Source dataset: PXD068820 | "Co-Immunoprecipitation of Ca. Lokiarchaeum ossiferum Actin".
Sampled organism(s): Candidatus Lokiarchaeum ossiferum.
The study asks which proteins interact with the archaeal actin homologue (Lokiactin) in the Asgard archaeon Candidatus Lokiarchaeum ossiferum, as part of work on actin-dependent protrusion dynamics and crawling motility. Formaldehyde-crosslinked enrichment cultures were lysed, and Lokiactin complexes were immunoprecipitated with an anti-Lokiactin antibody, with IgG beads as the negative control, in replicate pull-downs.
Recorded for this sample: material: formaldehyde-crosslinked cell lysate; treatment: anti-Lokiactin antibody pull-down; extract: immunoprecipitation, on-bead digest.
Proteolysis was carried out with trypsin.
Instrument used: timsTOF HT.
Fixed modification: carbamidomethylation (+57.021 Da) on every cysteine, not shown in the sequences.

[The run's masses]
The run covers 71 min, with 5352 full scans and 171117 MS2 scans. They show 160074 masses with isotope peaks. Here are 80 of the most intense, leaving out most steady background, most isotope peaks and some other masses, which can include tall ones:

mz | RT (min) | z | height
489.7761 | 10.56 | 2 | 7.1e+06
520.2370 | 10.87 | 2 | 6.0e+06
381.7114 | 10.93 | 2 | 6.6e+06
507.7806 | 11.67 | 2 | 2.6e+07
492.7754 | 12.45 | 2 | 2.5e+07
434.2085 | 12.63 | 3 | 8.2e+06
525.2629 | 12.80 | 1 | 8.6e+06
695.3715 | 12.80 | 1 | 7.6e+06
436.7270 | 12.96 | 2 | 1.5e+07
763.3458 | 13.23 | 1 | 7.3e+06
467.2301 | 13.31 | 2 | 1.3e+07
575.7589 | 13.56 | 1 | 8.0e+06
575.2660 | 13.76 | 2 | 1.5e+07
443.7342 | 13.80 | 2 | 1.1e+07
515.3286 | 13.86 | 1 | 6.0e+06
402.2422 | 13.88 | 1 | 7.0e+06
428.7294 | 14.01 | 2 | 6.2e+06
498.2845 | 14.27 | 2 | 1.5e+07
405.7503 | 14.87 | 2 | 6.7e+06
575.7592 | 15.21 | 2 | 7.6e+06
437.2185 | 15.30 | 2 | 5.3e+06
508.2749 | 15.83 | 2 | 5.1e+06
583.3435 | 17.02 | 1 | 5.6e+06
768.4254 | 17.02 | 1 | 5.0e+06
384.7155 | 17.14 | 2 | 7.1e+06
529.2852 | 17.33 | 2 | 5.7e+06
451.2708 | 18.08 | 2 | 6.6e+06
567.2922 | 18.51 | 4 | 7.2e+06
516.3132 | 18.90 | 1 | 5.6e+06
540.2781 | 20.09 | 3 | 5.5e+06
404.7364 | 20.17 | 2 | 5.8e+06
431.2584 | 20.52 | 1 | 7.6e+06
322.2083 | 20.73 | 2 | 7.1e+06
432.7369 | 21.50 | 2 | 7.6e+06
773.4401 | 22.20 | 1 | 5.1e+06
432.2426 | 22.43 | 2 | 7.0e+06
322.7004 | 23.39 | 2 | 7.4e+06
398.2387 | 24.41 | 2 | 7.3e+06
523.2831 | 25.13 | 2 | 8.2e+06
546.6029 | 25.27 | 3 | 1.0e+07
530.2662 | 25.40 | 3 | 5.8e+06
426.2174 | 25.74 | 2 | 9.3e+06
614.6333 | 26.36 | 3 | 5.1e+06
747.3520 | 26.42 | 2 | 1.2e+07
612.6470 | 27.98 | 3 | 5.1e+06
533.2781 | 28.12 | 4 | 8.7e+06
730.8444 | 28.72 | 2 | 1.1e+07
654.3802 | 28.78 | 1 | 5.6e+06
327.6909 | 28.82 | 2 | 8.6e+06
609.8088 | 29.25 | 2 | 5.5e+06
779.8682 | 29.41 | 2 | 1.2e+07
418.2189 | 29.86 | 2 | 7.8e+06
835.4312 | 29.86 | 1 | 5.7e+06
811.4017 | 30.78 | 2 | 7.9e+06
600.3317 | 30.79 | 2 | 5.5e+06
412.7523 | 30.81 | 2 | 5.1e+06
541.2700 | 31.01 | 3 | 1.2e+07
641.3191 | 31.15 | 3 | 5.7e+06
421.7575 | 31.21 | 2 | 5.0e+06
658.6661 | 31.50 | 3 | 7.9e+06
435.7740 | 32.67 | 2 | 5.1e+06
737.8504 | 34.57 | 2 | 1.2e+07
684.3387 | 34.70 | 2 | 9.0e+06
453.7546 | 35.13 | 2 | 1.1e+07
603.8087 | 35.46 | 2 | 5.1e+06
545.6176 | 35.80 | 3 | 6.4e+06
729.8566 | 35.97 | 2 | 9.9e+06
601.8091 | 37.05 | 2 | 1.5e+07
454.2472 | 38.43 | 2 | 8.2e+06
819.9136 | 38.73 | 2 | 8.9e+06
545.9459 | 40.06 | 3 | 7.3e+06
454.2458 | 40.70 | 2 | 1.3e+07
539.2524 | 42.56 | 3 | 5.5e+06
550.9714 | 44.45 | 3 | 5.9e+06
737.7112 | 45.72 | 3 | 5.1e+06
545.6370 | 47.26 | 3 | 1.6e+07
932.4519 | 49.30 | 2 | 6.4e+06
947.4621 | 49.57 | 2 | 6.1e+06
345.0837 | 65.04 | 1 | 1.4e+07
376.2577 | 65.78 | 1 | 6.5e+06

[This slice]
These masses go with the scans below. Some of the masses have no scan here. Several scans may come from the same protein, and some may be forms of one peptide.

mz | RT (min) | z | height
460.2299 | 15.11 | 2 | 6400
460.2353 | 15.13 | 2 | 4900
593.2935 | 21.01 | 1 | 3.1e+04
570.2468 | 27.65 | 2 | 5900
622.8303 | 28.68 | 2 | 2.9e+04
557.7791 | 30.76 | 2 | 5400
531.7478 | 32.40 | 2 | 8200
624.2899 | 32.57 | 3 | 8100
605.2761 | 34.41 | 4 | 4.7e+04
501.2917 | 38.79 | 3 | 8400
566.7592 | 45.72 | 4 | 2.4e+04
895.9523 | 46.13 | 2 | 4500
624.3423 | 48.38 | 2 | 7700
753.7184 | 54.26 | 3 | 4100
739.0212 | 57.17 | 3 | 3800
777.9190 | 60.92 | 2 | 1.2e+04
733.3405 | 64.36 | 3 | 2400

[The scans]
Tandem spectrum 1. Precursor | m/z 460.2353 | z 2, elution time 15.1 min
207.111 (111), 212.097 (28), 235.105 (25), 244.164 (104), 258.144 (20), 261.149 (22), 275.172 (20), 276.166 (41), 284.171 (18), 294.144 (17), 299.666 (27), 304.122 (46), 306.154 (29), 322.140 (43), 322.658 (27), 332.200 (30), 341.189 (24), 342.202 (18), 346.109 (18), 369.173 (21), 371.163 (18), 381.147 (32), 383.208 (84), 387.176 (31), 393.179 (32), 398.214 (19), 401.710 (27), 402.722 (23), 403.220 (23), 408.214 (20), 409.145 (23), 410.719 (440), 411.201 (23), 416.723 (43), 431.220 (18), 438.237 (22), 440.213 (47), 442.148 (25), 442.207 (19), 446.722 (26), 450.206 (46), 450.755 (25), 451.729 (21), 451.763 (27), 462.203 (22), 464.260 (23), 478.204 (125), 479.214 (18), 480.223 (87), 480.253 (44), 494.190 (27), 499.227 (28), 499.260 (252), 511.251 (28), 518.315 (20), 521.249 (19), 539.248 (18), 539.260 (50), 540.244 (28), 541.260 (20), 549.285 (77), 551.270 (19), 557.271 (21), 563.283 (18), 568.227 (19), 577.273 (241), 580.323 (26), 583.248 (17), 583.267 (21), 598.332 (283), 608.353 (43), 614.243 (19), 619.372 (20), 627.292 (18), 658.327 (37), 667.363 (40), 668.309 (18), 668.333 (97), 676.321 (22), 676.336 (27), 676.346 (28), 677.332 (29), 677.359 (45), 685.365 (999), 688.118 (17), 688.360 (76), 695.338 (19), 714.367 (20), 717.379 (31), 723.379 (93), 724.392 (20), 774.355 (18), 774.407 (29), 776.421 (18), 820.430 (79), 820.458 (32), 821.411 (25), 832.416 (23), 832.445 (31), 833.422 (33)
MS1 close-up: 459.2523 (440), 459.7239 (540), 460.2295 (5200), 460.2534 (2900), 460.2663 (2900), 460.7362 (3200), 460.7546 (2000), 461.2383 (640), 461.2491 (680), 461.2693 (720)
Proposed sequence: SFSVSHQK (99%)
Source protein: Ribonuclease FAU-1 (NEF87_004668, A0ABY6HXX9)
Fragment ions:
mz,ion
685.365,y6
598.332,y5
499.260,y4
207.111,a2
668.333,y6-NH3
322.140,b3
416.723,y7++
667.363,y6-H2O
387.176,b7++
832.445,y7
299.666,y5++
580.323,y5-H2O
235.105,b2
411.201,internal SVSH
451.729,p-NH3++
258.144,y2-NH3
275.172,y2
627.292,b6-H2O
294.144,a3

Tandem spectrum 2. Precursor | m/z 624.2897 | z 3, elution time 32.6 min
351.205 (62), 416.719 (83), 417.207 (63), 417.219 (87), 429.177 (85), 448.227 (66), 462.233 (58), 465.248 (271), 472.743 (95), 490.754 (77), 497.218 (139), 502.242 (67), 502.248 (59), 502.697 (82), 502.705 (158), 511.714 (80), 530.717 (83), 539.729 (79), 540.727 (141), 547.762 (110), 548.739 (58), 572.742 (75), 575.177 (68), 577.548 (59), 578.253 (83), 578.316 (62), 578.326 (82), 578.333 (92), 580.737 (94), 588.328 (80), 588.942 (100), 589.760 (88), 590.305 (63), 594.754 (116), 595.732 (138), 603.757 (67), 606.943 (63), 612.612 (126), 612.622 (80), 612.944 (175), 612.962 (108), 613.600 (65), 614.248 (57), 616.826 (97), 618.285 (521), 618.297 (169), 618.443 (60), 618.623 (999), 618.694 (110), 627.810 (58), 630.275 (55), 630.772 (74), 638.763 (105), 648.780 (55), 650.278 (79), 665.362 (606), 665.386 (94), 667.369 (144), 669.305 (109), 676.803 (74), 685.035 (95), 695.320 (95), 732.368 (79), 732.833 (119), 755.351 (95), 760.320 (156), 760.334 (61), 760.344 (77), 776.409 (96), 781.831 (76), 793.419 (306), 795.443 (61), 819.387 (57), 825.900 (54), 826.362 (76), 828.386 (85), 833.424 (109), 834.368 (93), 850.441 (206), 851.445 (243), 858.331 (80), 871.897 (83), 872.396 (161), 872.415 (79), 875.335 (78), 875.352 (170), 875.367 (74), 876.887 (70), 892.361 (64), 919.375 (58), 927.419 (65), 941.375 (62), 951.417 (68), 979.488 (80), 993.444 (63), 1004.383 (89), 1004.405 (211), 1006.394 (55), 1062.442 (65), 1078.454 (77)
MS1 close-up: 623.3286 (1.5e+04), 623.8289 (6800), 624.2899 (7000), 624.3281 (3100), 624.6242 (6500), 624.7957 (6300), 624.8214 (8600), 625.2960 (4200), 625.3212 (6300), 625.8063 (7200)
Proposed sequence: QSFREEDEGQSLNFGK (99%)
Source protein: Ribonuclease FAU-1 (NEF87_004668, A0ABY6HXX9)
Fragment ions:
mz,ion
618.623,p-NH3+++
665.362,y6
618.285,p-H2O+++
793.419,y7
465.248,y4
1004.405,b8-NH3
850.441,y8
875.352,b7-NH3
872.396,y15++ isotope
502.705,b8-NH3++
760.320,b6-NH3
594.754,b10-H2O++
547.762,y10++
833.424,y8-NH3
638.763,b11-NH3++
776.409,y7-NH3
834.368,b14++
578.333,y5
417.219,y8-H2O++ isotope
828.386,y14++
416.719,y8-H2O++
530.717,b9-H2O++
871.897,y15++
979.488,y9
539.729,b9++
1078.454,b9
676.803,y12++
603.757,b10++
502.242,b4-NH3
448.227,y4-NH3
417.207,y8-NH3++
351.205,y3
462.233,internal SLNF
819.387,y14-H2O++

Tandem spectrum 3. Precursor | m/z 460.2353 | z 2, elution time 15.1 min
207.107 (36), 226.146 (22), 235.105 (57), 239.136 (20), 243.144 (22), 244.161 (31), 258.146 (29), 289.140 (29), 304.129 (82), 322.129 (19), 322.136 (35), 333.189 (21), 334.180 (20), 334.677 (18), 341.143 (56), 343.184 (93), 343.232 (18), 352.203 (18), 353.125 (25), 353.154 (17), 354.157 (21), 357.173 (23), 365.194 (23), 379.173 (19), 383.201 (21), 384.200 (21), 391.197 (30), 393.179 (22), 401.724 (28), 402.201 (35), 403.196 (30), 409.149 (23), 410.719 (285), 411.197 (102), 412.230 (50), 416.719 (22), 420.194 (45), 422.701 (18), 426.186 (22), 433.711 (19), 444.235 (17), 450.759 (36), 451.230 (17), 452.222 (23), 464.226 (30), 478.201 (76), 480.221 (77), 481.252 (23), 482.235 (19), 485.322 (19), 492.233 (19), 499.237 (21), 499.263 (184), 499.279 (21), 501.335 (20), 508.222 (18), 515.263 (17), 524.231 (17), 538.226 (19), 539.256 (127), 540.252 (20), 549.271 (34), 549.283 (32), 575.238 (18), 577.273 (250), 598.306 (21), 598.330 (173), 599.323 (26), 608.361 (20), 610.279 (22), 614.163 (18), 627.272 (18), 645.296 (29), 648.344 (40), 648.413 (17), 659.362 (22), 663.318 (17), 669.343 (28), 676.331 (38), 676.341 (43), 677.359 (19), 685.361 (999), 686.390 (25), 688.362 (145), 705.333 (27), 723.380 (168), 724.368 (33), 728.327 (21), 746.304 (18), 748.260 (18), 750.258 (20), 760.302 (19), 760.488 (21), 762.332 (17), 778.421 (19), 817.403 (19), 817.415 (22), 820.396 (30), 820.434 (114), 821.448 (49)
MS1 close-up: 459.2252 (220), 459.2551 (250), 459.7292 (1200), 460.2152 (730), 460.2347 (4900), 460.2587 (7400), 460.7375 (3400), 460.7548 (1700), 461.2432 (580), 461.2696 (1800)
Same precursor as scan 1 and at about the same time. Recurring here: that scan's b2, b3, y4, y5, y6 and y7++.
Proposed sequence: SFSVSHQK (99%)
Source protein: Ribonuclease FAU-1 (NEF87_004668, A0ABY6HXX9)
Fragment ions:
mz,ion
685.361,y6
499.263,y4
598.330,y5
411.197,internal SVSH
343.184,y6++
304.129,b3-H2O
235.105,b2
412.230,y3
322.136,b3
403.196,b4-H2O
645.296,b6
258.146,y2-NH3
452.222,internal VSHQ
481.252,y4-H2O
416.719,y7++
334.180,y6-H2O++
482.235,y4-NH3
451.230,p-H2O++
353.154,internal SHQ

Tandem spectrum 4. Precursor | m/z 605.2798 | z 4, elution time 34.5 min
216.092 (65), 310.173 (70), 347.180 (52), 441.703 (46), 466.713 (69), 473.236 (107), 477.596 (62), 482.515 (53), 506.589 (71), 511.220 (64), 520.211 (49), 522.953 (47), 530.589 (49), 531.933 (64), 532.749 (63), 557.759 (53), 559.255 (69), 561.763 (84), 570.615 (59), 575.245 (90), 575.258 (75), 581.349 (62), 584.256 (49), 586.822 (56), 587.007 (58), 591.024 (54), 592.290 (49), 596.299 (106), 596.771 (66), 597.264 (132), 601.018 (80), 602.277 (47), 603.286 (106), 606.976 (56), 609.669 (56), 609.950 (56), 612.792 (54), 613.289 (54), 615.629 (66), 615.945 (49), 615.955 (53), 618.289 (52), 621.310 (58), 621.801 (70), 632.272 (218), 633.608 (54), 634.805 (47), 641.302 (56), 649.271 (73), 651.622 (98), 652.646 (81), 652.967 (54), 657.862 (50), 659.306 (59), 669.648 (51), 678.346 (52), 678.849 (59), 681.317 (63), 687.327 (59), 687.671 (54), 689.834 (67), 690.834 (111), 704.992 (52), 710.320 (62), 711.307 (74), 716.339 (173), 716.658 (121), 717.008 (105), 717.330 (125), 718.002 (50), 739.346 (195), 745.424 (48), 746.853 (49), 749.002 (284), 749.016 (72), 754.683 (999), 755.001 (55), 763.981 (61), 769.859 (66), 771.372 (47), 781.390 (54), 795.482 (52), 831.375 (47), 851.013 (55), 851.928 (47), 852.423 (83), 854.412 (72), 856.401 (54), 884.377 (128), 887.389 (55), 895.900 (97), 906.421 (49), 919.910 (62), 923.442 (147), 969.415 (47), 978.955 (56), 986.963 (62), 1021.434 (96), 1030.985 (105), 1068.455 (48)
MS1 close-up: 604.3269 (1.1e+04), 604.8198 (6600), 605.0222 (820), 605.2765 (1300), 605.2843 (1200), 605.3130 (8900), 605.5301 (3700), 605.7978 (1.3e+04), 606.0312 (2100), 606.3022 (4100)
Proposed sequence: GVDSSQHDTIHQNFLHEYYK (99%)
Source protein: Ribonuclease FAU-1 (NEF87_004668, A0ABY6HXX9)
Fragment ions:
mz,ion
754.683,y18+++
739.346,y5
716.339,y17+++
473.236,y3
852.423,y6
601.018,p-NH3++++
711.307,b7
854.412,y13++
310.173,y2
689.834,y10++
615.629,y14+++
681.317,y10-NH3++
986.963,y15++
710.320,b13++
687.327,y16+++
621.310,y9++
612.792,y9-NH3++
613.289,y9-NH3++ isotope
602.277,y4
831.375,b15-H2O++

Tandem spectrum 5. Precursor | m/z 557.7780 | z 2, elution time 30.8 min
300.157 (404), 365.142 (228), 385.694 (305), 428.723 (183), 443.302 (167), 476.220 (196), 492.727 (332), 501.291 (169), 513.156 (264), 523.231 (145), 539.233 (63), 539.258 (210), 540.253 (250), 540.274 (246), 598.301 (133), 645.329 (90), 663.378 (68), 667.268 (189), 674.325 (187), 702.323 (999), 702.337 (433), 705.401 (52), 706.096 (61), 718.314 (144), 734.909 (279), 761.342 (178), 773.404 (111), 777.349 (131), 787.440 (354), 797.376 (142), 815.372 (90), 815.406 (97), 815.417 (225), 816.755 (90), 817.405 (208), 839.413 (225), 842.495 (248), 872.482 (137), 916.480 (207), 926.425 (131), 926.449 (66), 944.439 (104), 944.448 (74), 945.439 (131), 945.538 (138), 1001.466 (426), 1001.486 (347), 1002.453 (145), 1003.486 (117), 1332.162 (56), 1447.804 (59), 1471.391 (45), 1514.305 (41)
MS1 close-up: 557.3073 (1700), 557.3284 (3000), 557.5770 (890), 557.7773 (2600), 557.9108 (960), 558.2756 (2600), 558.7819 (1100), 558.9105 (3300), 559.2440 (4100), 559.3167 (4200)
Proposed sequence: IGEIYSNYR (99%)
Source protein: Ribonuclease FAU-1 (NEF87_004668, A0ABY6HXX9)
Fragment ions:
mz,ion
702.323,y5
1001.466,y8
300.157,b3
492.727,y8-NH3++
539.258,y4
815.406,y6
645.329,b6-H2O
944.448,y7

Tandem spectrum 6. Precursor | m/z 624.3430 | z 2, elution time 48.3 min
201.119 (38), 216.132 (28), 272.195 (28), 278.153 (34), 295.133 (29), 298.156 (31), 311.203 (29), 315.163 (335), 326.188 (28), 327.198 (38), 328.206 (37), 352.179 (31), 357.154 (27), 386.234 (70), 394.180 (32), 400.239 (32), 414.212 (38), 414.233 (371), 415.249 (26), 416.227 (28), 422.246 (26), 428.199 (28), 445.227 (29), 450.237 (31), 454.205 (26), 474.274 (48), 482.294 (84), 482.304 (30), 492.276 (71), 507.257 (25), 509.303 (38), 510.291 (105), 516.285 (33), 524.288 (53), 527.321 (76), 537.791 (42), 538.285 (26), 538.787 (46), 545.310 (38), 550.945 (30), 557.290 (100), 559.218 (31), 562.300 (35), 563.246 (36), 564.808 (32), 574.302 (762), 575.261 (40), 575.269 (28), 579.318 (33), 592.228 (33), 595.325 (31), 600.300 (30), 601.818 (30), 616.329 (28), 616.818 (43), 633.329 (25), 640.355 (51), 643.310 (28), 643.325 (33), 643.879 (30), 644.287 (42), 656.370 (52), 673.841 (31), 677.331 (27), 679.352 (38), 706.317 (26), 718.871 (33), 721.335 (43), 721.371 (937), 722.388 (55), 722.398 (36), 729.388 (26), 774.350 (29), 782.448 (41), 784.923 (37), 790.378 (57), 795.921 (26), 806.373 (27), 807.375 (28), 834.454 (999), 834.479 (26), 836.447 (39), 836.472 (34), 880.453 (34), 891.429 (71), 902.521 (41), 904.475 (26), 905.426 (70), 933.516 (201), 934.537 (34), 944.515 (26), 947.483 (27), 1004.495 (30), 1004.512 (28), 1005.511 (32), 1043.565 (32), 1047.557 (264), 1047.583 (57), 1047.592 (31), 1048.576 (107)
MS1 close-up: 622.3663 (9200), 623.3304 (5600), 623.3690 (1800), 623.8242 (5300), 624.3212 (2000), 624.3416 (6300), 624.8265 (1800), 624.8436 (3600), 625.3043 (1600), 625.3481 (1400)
Proposed sequence: SINVIFPAQMK (99%)
Source protein: Ribonuclease FAU-1 (NEF87_004668, A0ABY6HXX9)
Fragment ions:
mz,ion
834.454,y7
721.371,y6
574.302,y5
414.233,b4
315.163,b3
1047.557,y9
933.516,y8
510.291,b5-NH3
527.321,b5
524.288,y9++
656.370,b6-H2O
474.274,internal NVIF
509.303,b5-H2O
201.119,b2
278.153,y2
428.199,internal PAQM

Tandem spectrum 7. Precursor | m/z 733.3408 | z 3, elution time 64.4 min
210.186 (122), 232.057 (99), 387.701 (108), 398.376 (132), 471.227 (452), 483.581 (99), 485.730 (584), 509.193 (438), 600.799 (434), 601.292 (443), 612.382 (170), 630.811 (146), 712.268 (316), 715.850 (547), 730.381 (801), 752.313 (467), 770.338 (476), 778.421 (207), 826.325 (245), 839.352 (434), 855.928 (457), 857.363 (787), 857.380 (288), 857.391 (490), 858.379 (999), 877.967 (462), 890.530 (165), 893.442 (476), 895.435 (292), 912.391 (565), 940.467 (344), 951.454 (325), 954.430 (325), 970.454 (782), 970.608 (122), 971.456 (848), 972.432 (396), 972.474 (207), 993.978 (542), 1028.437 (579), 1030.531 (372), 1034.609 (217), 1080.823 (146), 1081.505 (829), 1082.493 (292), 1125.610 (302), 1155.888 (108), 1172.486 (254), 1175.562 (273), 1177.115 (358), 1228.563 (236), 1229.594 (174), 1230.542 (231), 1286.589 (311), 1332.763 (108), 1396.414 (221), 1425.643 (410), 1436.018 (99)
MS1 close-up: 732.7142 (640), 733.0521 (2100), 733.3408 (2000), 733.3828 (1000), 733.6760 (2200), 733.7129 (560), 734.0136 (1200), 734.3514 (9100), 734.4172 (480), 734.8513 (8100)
Proposed sequence: DILDHALDMGFISEEMYAK (90%)
Source protein: Ribonuclease FAU-1 (NEF87_004668, A0ABY6HXX9)
Fragment ions:
mz,ion
971.456,y8 isotope
1081.505,b10
857.363,y7
970.454,y8
485.730,y8++
770.338,y6
893.442,b8
752.313,y6-H2O
839.352,y7-H2O
1228.563,b11
778.421,b7

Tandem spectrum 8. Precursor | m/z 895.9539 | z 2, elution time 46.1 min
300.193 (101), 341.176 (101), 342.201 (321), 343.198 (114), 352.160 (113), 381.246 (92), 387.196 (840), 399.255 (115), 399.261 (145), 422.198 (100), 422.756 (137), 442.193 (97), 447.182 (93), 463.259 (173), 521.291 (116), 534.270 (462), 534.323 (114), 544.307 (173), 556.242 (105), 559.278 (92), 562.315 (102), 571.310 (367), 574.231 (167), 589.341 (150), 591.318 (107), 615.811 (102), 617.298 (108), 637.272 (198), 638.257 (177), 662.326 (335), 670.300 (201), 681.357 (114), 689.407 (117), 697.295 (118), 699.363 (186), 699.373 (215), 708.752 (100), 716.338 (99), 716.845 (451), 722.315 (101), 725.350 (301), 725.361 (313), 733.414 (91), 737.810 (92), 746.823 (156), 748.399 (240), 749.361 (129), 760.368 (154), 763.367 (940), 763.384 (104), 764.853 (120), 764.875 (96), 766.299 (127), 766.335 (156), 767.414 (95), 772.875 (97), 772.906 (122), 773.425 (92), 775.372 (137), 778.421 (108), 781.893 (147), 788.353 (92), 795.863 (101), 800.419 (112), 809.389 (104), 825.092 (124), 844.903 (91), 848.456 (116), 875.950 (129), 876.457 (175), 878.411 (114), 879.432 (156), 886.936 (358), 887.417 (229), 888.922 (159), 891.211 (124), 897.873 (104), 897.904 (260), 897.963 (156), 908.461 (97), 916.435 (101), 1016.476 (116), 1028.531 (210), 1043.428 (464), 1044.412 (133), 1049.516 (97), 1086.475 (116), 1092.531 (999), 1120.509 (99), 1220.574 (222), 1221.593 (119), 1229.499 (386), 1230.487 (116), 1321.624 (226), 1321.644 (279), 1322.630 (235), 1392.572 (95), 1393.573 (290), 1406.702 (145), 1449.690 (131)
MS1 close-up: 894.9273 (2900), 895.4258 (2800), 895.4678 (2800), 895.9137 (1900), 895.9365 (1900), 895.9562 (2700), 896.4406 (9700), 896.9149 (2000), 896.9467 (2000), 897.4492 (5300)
Proposed sequence: DLIQTQTDITQFPDR (99%)
Source protein: Ribonuclease FAU-1 (NEF87_004668, A0ABY6HXX9)
Fragment ions:
mz,ion
1092.531,y9
763.367,y6
387.196,y3
534.270,y4
716.845,y12-NH3++
571.310,b5
886.936,p-H2O++
662.326,y5
342.201,b3
725.350,y12++
1321.644,y11
1220.574,y10
1028.531,b9
699.363,b6
876.457,y7
781.893,y13++
1449.690,y12
343.198,internal IQT
681.357,b6-H2O
800.419,b7
716.338,y12-H2O++
772.875,y13-H2O++

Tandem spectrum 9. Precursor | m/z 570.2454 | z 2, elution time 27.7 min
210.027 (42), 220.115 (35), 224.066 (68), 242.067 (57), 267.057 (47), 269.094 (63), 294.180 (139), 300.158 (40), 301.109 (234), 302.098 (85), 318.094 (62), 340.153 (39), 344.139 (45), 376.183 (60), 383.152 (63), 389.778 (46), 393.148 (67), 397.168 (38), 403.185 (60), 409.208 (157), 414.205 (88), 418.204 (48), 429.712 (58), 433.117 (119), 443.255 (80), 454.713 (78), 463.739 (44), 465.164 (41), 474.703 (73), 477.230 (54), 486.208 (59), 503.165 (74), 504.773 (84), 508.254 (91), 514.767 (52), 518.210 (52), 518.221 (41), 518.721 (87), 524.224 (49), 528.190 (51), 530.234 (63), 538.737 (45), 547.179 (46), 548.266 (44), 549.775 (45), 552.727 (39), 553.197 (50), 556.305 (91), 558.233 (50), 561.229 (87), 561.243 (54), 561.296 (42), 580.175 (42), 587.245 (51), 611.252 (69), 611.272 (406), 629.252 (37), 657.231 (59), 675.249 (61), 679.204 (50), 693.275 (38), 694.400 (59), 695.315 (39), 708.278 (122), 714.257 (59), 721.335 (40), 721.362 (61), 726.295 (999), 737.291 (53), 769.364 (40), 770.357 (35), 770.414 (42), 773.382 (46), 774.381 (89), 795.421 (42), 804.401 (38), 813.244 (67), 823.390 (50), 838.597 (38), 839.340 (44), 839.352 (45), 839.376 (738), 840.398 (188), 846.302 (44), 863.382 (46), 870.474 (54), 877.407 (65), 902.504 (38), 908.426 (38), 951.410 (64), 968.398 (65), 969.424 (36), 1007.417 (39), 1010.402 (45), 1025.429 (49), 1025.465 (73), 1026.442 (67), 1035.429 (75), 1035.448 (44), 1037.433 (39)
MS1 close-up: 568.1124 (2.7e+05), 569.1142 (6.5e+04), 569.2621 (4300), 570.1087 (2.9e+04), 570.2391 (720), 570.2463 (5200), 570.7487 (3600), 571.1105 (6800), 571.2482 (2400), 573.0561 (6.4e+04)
Proposed sequence: NGELDSDDFK (99%)
Source protein: Ribonuclease FAU-1 (NEF87_004668, A0ABY6HXX9)
Fragment ions:
mz,ion
726.295,y6
839.376,y7
611.272,y5
301.109,b3
409.208,y3
294.180,y2
708.278,y6-H2O
433.117,internal DSDD
414.205,b4
951.410,y8-NH3
318.094,internal DSD
714.257,b7-NH3
561.243,p-H2O++
1025.429,y9
846.302,b8
465.164,internal SDDF
1007.417,y9-H2O
397.168,b4-NH3

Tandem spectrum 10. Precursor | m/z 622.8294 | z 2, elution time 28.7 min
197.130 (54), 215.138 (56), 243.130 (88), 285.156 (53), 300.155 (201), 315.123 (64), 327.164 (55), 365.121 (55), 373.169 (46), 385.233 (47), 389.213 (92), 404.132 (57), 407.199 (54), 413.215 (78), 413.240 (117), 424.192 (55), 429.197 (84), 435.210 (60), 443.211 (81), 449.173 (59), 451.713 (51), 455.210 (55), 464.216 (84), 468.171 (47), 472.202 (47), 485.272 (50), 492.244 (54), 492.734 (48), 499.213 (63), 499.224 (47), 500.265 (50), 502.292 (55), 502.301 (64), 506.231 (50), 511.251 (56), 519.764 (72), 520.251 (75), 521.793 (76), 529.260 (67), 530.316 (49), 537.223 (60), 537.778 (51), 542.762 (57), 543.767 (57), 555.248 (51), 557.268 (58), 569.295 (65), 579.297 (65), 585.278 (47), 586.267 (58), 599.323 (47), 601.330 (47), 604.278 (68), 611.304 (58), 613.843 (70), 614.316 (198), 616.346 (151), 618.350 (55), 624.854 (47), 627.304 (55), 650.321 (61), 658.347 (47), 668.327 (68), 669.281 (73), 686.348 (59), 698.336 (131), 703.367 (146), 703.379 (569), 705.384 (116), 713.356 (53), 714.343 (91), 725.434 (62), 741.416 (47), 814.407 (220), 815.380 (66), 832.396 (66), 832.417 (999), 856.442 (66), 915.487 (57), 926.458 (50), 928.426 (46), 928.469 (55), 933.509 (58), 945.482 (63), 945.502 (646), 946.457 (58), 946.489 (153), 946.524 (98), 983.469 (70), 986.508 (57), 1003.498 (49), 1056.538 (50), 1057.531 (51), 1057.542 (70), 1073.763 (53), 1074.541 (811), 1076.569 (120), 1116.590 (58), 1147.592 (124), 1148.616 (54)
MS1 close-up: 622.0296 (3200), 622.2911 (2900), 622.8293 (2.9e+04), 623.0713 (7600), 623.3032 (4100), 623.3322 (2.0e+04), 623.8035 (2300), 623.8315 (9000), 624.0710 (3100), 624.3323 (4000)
Proposed sequence: AVELESNLQNK (99%)
Source protein: Ribonuclease FAU-1 (NEF87_004668, A0ABY6HXX9)
Fragment ions:
mz,ion
832.417,y7
1074.541,y9
945.502,y8
703.379,y6
814.407,y7-H2O
300.155,b3
614.316,p-NH3++
616.346,y5
413.240,b4
389.213,y3
529.260,y9-NH3++
815.380,y7-NH3
856.442,b8
502.301,y4
686.348,y6-NH3
611.304,b6-H2O
928.469,y8-NH3
1057.531,y9-NH3
537.778,y9++
1056.538,y9-H2O
485.272,y4-NH3
599.323,y5-NH3

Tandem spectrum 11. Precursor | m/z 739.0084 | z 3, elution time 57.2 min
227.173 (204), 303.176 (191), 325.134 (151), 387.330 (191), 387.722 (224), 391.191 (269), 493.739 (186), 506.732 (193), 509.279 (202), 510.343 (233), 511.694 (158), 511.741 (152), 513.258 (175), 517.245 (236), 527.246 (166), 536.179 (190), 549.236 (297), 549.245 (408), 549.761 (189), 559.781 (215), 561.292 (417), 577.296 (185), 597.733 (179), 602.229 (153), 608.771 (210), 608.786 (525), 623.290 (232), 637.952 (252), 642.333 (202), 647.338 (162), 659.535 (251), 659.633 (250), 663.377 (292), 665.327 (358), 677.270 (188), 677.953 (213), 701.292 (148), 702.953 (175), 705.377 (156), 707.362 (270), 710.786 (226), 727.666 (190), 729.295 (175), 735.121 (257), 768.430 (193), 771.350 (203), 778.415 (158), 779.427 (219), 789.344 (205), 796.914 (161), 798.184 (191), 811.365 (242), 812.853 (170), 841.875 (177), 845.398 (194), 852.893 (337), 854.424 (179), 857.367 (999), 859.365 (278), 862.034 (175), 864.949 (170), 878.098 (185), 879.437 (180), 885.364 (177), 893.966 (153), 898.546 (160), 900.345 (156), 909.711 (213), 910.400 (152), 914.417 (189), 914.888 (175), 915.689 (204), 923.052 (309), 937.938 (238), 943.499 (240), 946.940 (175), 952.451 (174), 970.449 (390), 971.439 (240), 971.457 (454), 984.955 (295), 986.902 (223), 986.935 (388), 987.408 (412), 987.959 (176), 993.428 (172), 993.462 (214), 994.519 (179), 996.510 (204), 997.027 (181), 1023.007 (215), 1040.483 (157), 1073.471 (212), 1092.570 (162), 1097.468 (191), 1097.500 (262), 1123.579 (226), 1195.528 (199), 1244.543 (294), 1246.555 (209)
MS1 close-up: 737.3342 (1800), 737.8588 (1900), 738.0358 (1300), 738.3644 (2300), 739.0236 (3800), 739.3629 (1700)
Proposed sequence: DILDHALDM[Oxidation]GFISEEMYAK via the M+1 peak (65%)
Source protein: Ribonuclease FAU-1 (NEF87_004668, A0ABY6HXX9), if the peptide is right
Fragment ions:
mz,ion
857.367,y7
971.457,y8 isotope
549.245,b10++
970.449,y8
665.327,b6
984.955,y17-NH3++
1244.543,b11
1097.500,b10
623.290,y5-H2O
993.462,y17++
952.451,y8-H2O
778.415,b7
1040.483,b9
511.741,b9-H2O++

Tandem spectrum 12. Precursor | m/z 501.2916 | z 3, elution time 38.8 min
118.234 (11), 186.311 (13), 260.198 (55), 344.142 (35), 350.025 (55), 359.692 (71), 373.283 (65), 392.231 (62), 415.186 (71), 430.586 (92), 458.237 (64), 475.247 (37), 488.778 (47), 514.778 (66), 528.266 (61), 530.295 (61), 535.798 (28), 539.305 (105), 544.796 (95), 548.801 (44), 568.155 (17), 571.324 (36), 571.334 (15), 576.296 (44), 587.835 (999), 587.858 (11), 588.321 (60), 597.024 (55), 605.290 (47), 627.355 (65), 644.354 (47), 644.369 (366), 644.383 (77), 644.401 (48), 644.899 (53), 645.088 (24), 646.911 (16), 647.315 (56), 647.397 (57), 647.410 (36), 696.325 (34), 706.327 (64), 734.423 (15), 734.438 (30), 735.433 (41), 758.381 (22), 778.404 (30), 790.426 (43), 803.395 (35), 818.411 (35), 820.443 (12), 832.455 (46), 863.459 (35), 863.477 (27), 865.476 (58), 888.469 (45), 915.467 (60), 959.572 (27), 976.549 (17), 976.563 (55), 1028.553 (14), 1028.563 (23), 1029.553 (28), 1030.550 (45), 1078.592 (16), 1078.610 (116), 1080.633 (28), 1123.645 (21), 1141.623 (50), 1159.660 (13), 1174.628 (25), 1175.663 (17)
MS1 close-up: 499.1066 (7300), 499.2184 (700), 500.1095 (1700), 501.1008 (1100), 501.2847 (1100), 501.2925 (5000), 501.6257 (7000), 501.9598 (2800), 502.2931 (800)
Proposed sequence: TILPTLESHHIIK (99%)
Source protein: Ribonuclease FAU-1 (NEF87_004668, A0ABY6HXX9)
Fragment ions:
mz,ion
587.835,y10++
644.369,y11++
539.305,y9++
373.283,y3
528.266,internal PTLES
530.295,y9-H2O++
647.397,y5
976.563,y8
260.198,y2
488.778,y8++
734.438,y6
863.477,y7

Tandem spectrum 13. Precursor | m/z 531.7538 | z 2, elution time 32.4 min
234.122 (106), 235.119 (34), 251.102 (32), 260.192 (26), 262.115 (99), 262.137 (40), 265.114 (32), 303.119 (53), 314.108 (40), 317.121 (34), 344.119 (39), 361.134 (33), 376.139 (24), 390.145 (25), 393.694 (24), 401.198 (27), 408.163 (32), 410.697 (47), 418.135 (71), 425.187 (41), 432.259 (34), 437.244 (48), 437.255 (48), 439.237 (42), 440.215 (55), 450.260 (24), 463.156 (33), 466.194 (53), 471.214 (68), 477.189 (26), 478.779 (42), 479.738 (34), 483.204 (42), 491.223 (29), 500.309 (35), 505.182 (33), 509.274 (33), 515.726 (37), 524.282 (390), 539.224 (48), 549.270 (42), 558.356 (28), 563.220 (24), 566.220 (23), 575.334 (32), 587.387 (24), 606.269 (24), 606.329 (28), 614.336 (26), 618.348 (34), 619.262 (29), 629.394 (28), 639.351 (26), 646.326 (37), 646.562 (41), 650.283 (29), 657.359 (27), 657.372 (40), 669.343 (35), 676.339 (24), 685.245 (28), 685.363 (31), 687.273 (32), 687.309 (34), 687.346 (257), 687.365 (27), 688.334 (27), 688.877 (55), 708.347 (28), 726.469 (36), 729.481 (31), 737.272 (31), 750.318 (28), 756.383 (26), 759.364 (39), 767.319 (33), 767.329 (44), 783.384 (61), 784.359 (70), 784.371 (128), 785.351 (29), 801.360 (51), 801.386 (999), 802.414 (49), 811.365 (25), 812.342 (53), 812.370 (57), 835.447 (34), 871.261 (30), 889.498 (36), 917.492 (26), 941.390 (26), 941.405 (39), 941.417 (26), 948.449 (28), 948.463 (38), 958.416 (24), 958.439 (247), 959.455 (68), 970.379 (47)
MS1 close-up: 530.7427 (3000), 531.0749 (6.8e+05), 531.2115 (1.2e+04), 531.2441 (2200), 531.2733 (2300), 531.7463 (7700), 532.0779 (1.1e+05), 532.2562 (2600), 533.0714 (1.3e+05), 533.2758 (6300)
Proposed sequence: NFNYSYVR (99%)
Source protein: Ribonuclease FAU-1 (NEF87_004668, A0ABY6HXX9)
Fragment ions:
mz,ion
801.386,y6
524.282,y4
687.346,y5
234.122,a2
262.115,b2
784.359,y6-NH3
783.384,y6-H2O
539.224,b4
437.255,y3
948.463,y7
669.343,y5-H2O
401.198,y6++

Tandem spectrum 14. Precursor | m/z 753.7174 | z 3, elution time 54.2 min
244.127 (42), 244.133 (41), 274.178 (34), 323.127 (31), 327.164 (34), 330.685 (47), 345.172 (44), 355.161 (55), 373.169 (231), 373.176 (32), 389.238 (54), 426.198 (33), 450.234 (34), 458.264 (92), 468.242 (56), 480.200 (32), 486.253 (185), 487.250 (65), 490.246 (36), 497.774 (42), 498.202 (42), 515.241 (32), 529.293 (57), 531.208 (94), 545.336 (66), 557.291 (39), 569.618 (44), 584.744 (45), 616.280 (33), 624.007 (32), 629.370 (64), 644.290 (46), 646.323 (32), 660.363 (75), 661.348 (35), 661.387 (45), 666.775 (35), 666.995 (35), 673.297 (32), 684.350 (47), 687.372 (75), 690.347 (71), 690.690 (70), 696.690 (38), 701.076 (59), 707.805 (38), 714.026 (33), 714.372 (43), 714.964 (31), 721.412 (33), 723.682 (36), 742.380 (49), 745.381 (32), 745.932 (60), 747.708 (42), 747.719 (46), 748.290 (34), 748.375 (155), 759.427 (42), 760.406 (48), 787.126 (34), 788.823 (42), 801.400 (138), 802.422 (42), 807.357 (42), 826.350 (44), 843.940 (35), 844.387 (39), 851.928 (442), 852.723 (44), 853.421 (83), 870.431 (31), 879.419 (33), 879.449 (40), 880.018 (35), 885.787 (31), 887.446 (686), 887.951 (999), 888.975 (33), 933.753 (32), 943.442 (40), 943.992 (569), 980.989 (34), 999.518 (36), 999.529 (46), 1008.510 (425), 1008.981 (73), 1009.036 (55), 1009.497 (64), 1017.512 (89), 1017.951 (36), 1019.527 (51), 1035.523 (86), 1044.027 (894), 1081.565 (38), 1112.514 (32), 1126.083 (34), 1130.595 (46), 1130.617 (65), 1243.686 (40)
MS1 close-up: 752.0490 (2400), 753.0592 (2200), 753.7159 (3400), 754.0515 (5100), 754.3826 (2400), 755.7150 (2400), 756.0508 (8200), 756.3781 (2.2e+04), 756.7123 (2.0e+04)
Proposed sequence: TAAELATNDEILEEVDRLEK (99%)
Source protein: Ribonuclease FAU-1 (NEF87_004668, A0ABY6HXX9)
Fragment ions:
mz,ion
887.951,y15++ isotope
1044.027,y18++
887.446,y15++
943.992,y16++
851.928,y14++
1008.510,y17++
373.169,b4
486.253,b5
801.400,y13++
1017.512,y8
1035.523,y18-NH3++
660.363,y5
545.336,y4
529.293,a6
468.242,b5-H2O
355.161,b4-H2O
389.238,y3
330.685,y5++
1130.595,y9
345.172,a4
244.127,b3
747.708,p-H2O+++
759.427,y6
1243.686,y10
557.291,b6
999.518,y8-H2O
1112.514,b11-NH3

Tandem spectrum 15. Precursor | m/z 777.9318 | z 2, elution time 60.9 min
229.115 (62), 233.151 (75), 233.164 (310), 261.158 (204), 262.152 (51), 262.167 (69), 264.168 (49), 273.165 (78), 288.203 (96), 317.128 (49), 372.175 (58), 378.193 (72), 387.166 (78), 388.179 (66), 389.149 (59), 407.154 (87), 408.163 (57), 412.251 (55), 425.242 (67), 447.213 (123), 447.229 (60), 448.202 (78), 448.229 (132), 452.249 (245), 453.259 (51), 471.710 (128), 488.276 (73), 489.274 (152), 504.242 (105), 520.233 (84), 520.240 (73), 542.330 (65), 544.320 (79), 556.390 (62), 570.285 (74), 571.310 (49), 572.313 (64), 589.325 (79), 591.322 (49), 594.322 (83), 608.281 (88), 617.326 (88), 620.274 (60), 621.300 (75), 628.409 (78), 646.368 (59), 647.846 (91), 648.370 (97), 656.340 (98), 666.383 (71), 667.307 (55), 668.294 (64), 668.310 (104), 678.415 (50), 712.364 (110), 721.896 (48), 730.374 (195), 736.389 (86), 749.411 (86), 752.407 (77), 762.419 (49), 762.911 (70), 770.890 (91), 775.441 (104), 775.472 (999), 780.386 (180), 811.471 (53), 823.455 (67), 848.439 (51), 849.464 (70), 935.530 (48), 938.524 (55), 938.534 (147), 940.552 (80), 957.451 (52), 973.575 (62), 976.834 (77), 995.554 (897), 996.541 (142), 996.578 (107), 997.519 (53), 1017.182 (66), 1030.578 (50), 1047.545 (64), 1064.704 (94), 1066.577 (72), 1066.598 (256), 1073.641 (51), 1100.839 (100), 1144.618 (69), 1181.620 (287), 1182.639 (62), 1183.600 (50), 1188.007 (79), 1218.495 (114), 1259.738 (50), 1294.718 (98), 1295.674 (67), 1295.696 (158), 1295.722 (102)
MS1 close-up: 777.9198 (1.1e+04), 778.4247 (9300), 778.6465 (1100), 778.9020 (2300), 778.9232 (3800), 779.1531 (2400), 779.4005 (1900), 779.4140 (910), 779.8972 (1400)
Proposed sequence: IFIDAGYPIIFASK (99%)
Source protein: Ribonuclease FAU-1 (NEF87_004668, A0ABY6HXX9)
Fragment ions:
mz,ion
775.472,y7
995.554,y9
233.164,a2
1181.620,y11
1066.598,y10
452.249,y4
261.158,b2
780.386,b7
489.274,b4
938.534,y8
1295.722,y12 isotope
1294.718,y12
647.846,y12++
617.326,b6
407.154,internal DAGY
542.330,internal PIIFA
678.415,y6
591.322,y11++

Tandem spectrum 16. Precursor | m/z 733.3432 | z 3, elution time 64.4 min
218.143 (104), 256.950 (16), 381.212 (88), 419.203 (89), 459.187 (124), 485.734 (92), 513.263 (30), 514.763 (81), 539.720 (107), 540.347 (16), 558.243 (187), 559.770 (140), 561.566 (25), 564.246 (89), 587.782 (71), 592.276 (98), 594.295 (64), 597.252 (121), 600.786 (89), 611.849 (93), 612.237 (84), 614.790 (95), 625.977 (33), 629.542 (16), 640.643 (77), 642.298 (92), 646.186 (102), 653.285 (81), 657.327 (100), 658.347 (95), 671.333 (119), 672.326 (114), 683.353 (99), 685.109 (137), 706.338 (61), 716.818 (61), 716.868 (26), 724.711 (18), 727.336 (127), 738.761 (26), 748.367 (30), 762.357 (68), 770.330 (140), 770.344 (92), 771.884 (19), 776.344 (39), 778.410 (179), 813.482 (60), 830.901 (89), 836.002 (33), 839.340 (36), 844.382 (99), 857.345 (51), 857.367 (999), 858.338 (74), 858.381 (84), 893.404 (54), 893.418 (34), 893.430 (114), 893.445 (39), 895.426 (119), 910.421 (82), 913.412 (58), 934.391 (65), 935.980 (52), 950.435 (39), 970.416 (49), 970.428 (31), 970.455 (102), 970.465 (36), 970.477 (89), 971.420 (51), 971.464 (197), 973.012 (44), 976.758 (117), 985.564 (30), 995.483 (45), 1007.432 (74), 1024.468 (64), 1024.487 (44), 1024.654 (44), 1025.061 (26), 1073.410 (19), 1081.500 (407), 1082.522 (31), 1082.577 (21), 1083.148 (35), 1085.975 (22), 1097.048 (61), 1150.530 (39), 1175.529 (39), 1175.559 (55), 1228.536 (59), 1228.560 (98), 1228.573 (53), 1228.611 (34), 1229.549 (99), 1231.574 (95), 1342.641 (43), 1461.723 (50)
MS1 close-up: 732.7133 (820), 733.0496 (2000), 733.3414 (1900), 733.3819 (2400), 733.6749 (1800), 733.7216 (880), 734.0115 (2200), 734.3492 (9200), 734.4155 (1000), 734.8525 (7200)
Same precursor as scan 7 and at about the same time. Recurring here: that scan's b7, b8, b10, b11, y6, y7, y8 and y8++.
Proposed sequence: DILDHALDMGFISEEMYAK (99%)
Source protein: Ribonuclease FAU-1 (NEF87_004668, A0ABY6HXX9)
Fragment ions:
mz,ion
857.367,y7
1081.500,b10
778.410,b7
727.336,p-H2O+++
671.333,b12++
893.430,b8
970.455,y8
614.790,b11++
485.734,y8++
770.344,y6
381.212,y3
653.285,y11++
587.782,y10++
1024.468,b9
594.295,b5
1228.573,b11

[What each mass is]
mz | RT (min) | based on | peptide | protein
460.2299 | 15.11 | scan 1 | SFSVSHQK | Ribonuclease FAU-1 (A0ABY6HXX9)
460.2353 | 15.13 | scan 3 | SFSVSHQK | Ribonuclease FAU-1 (A0ABY6HXX9)
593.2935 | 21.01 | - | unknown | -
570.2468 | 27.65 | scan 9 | NGELDSDDFK | Ribonuclease FAU-1 (A0ABY6HXX9)
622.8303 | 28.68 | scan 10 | AVELESNLQNK | Ribonuclease FAU-1 (A0ABY6HXX9)
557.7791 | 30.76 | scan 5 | IGEIYSNYR | Ribonuclease FAU-1 (A0ABY6HXX9)
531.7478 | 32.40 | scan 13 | NFNYSYVR | Ribonuclease FAU-1 (A0ABY6HXX9)
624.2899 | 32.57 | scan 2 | QSFREEDEGQSLNFGK | Ribonuclease FAU-1 (A0ABY6HXX9)
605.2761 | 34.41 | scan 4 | GVDSSQHDTIHQNFLHEYYK | Ribonuclease FAU-1 (A0ABY6HXX9)
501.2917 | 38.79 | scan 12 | TILPTLESHHIIK | Ribonuclease FAU-1 (A0ABY6HXX9)
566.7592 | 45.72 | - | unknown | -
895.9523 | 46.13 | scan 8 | DLIQTQTDITQFPDR | Ribonuclease FAU-1 (A0ABY6HXX9)
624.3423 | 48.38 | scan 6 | SINVIFPAQMK | Ribonuclease FAU-1 (A0ABY6HXX9)
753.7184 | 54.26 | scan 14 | TAAELATNDEILEEVDRLEK | Ribonuclease FAU-1 (A0ABY6HXX9)
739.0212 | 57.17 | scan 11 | DILDHALDM[Oxidation]GFISEEMYAK via the M+1 peak (uncertain) | Ribonuclease FAU-1 (A0ABY6HXX9), if the peptide is right
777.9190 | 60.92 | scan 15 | IFIDAGYPIIFASK | Ribonuclease FAU-1 (A0ABY6HXX9)
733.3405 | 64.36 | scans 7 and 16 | DILDHALDMGFISEEMYAK | Ribonuclease FAU-1 (A0ABY6HXX9)

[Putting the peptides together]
- Scans 1, 2, 3, 4, 5, 6, 7, 8, 9, 10, 12, 13, 14, 15 and 16: 13 peptides of Ribonuclease FAU-1 (NEF87_004668, A0ABY6HXX9). These scans cover residues 21-34, 118-125, 134-143, 229-283, 292-304, 333-348, 359-378, 386-393, 408-418 and 507-525 of its 539 residues. Scan 11 may belong here too.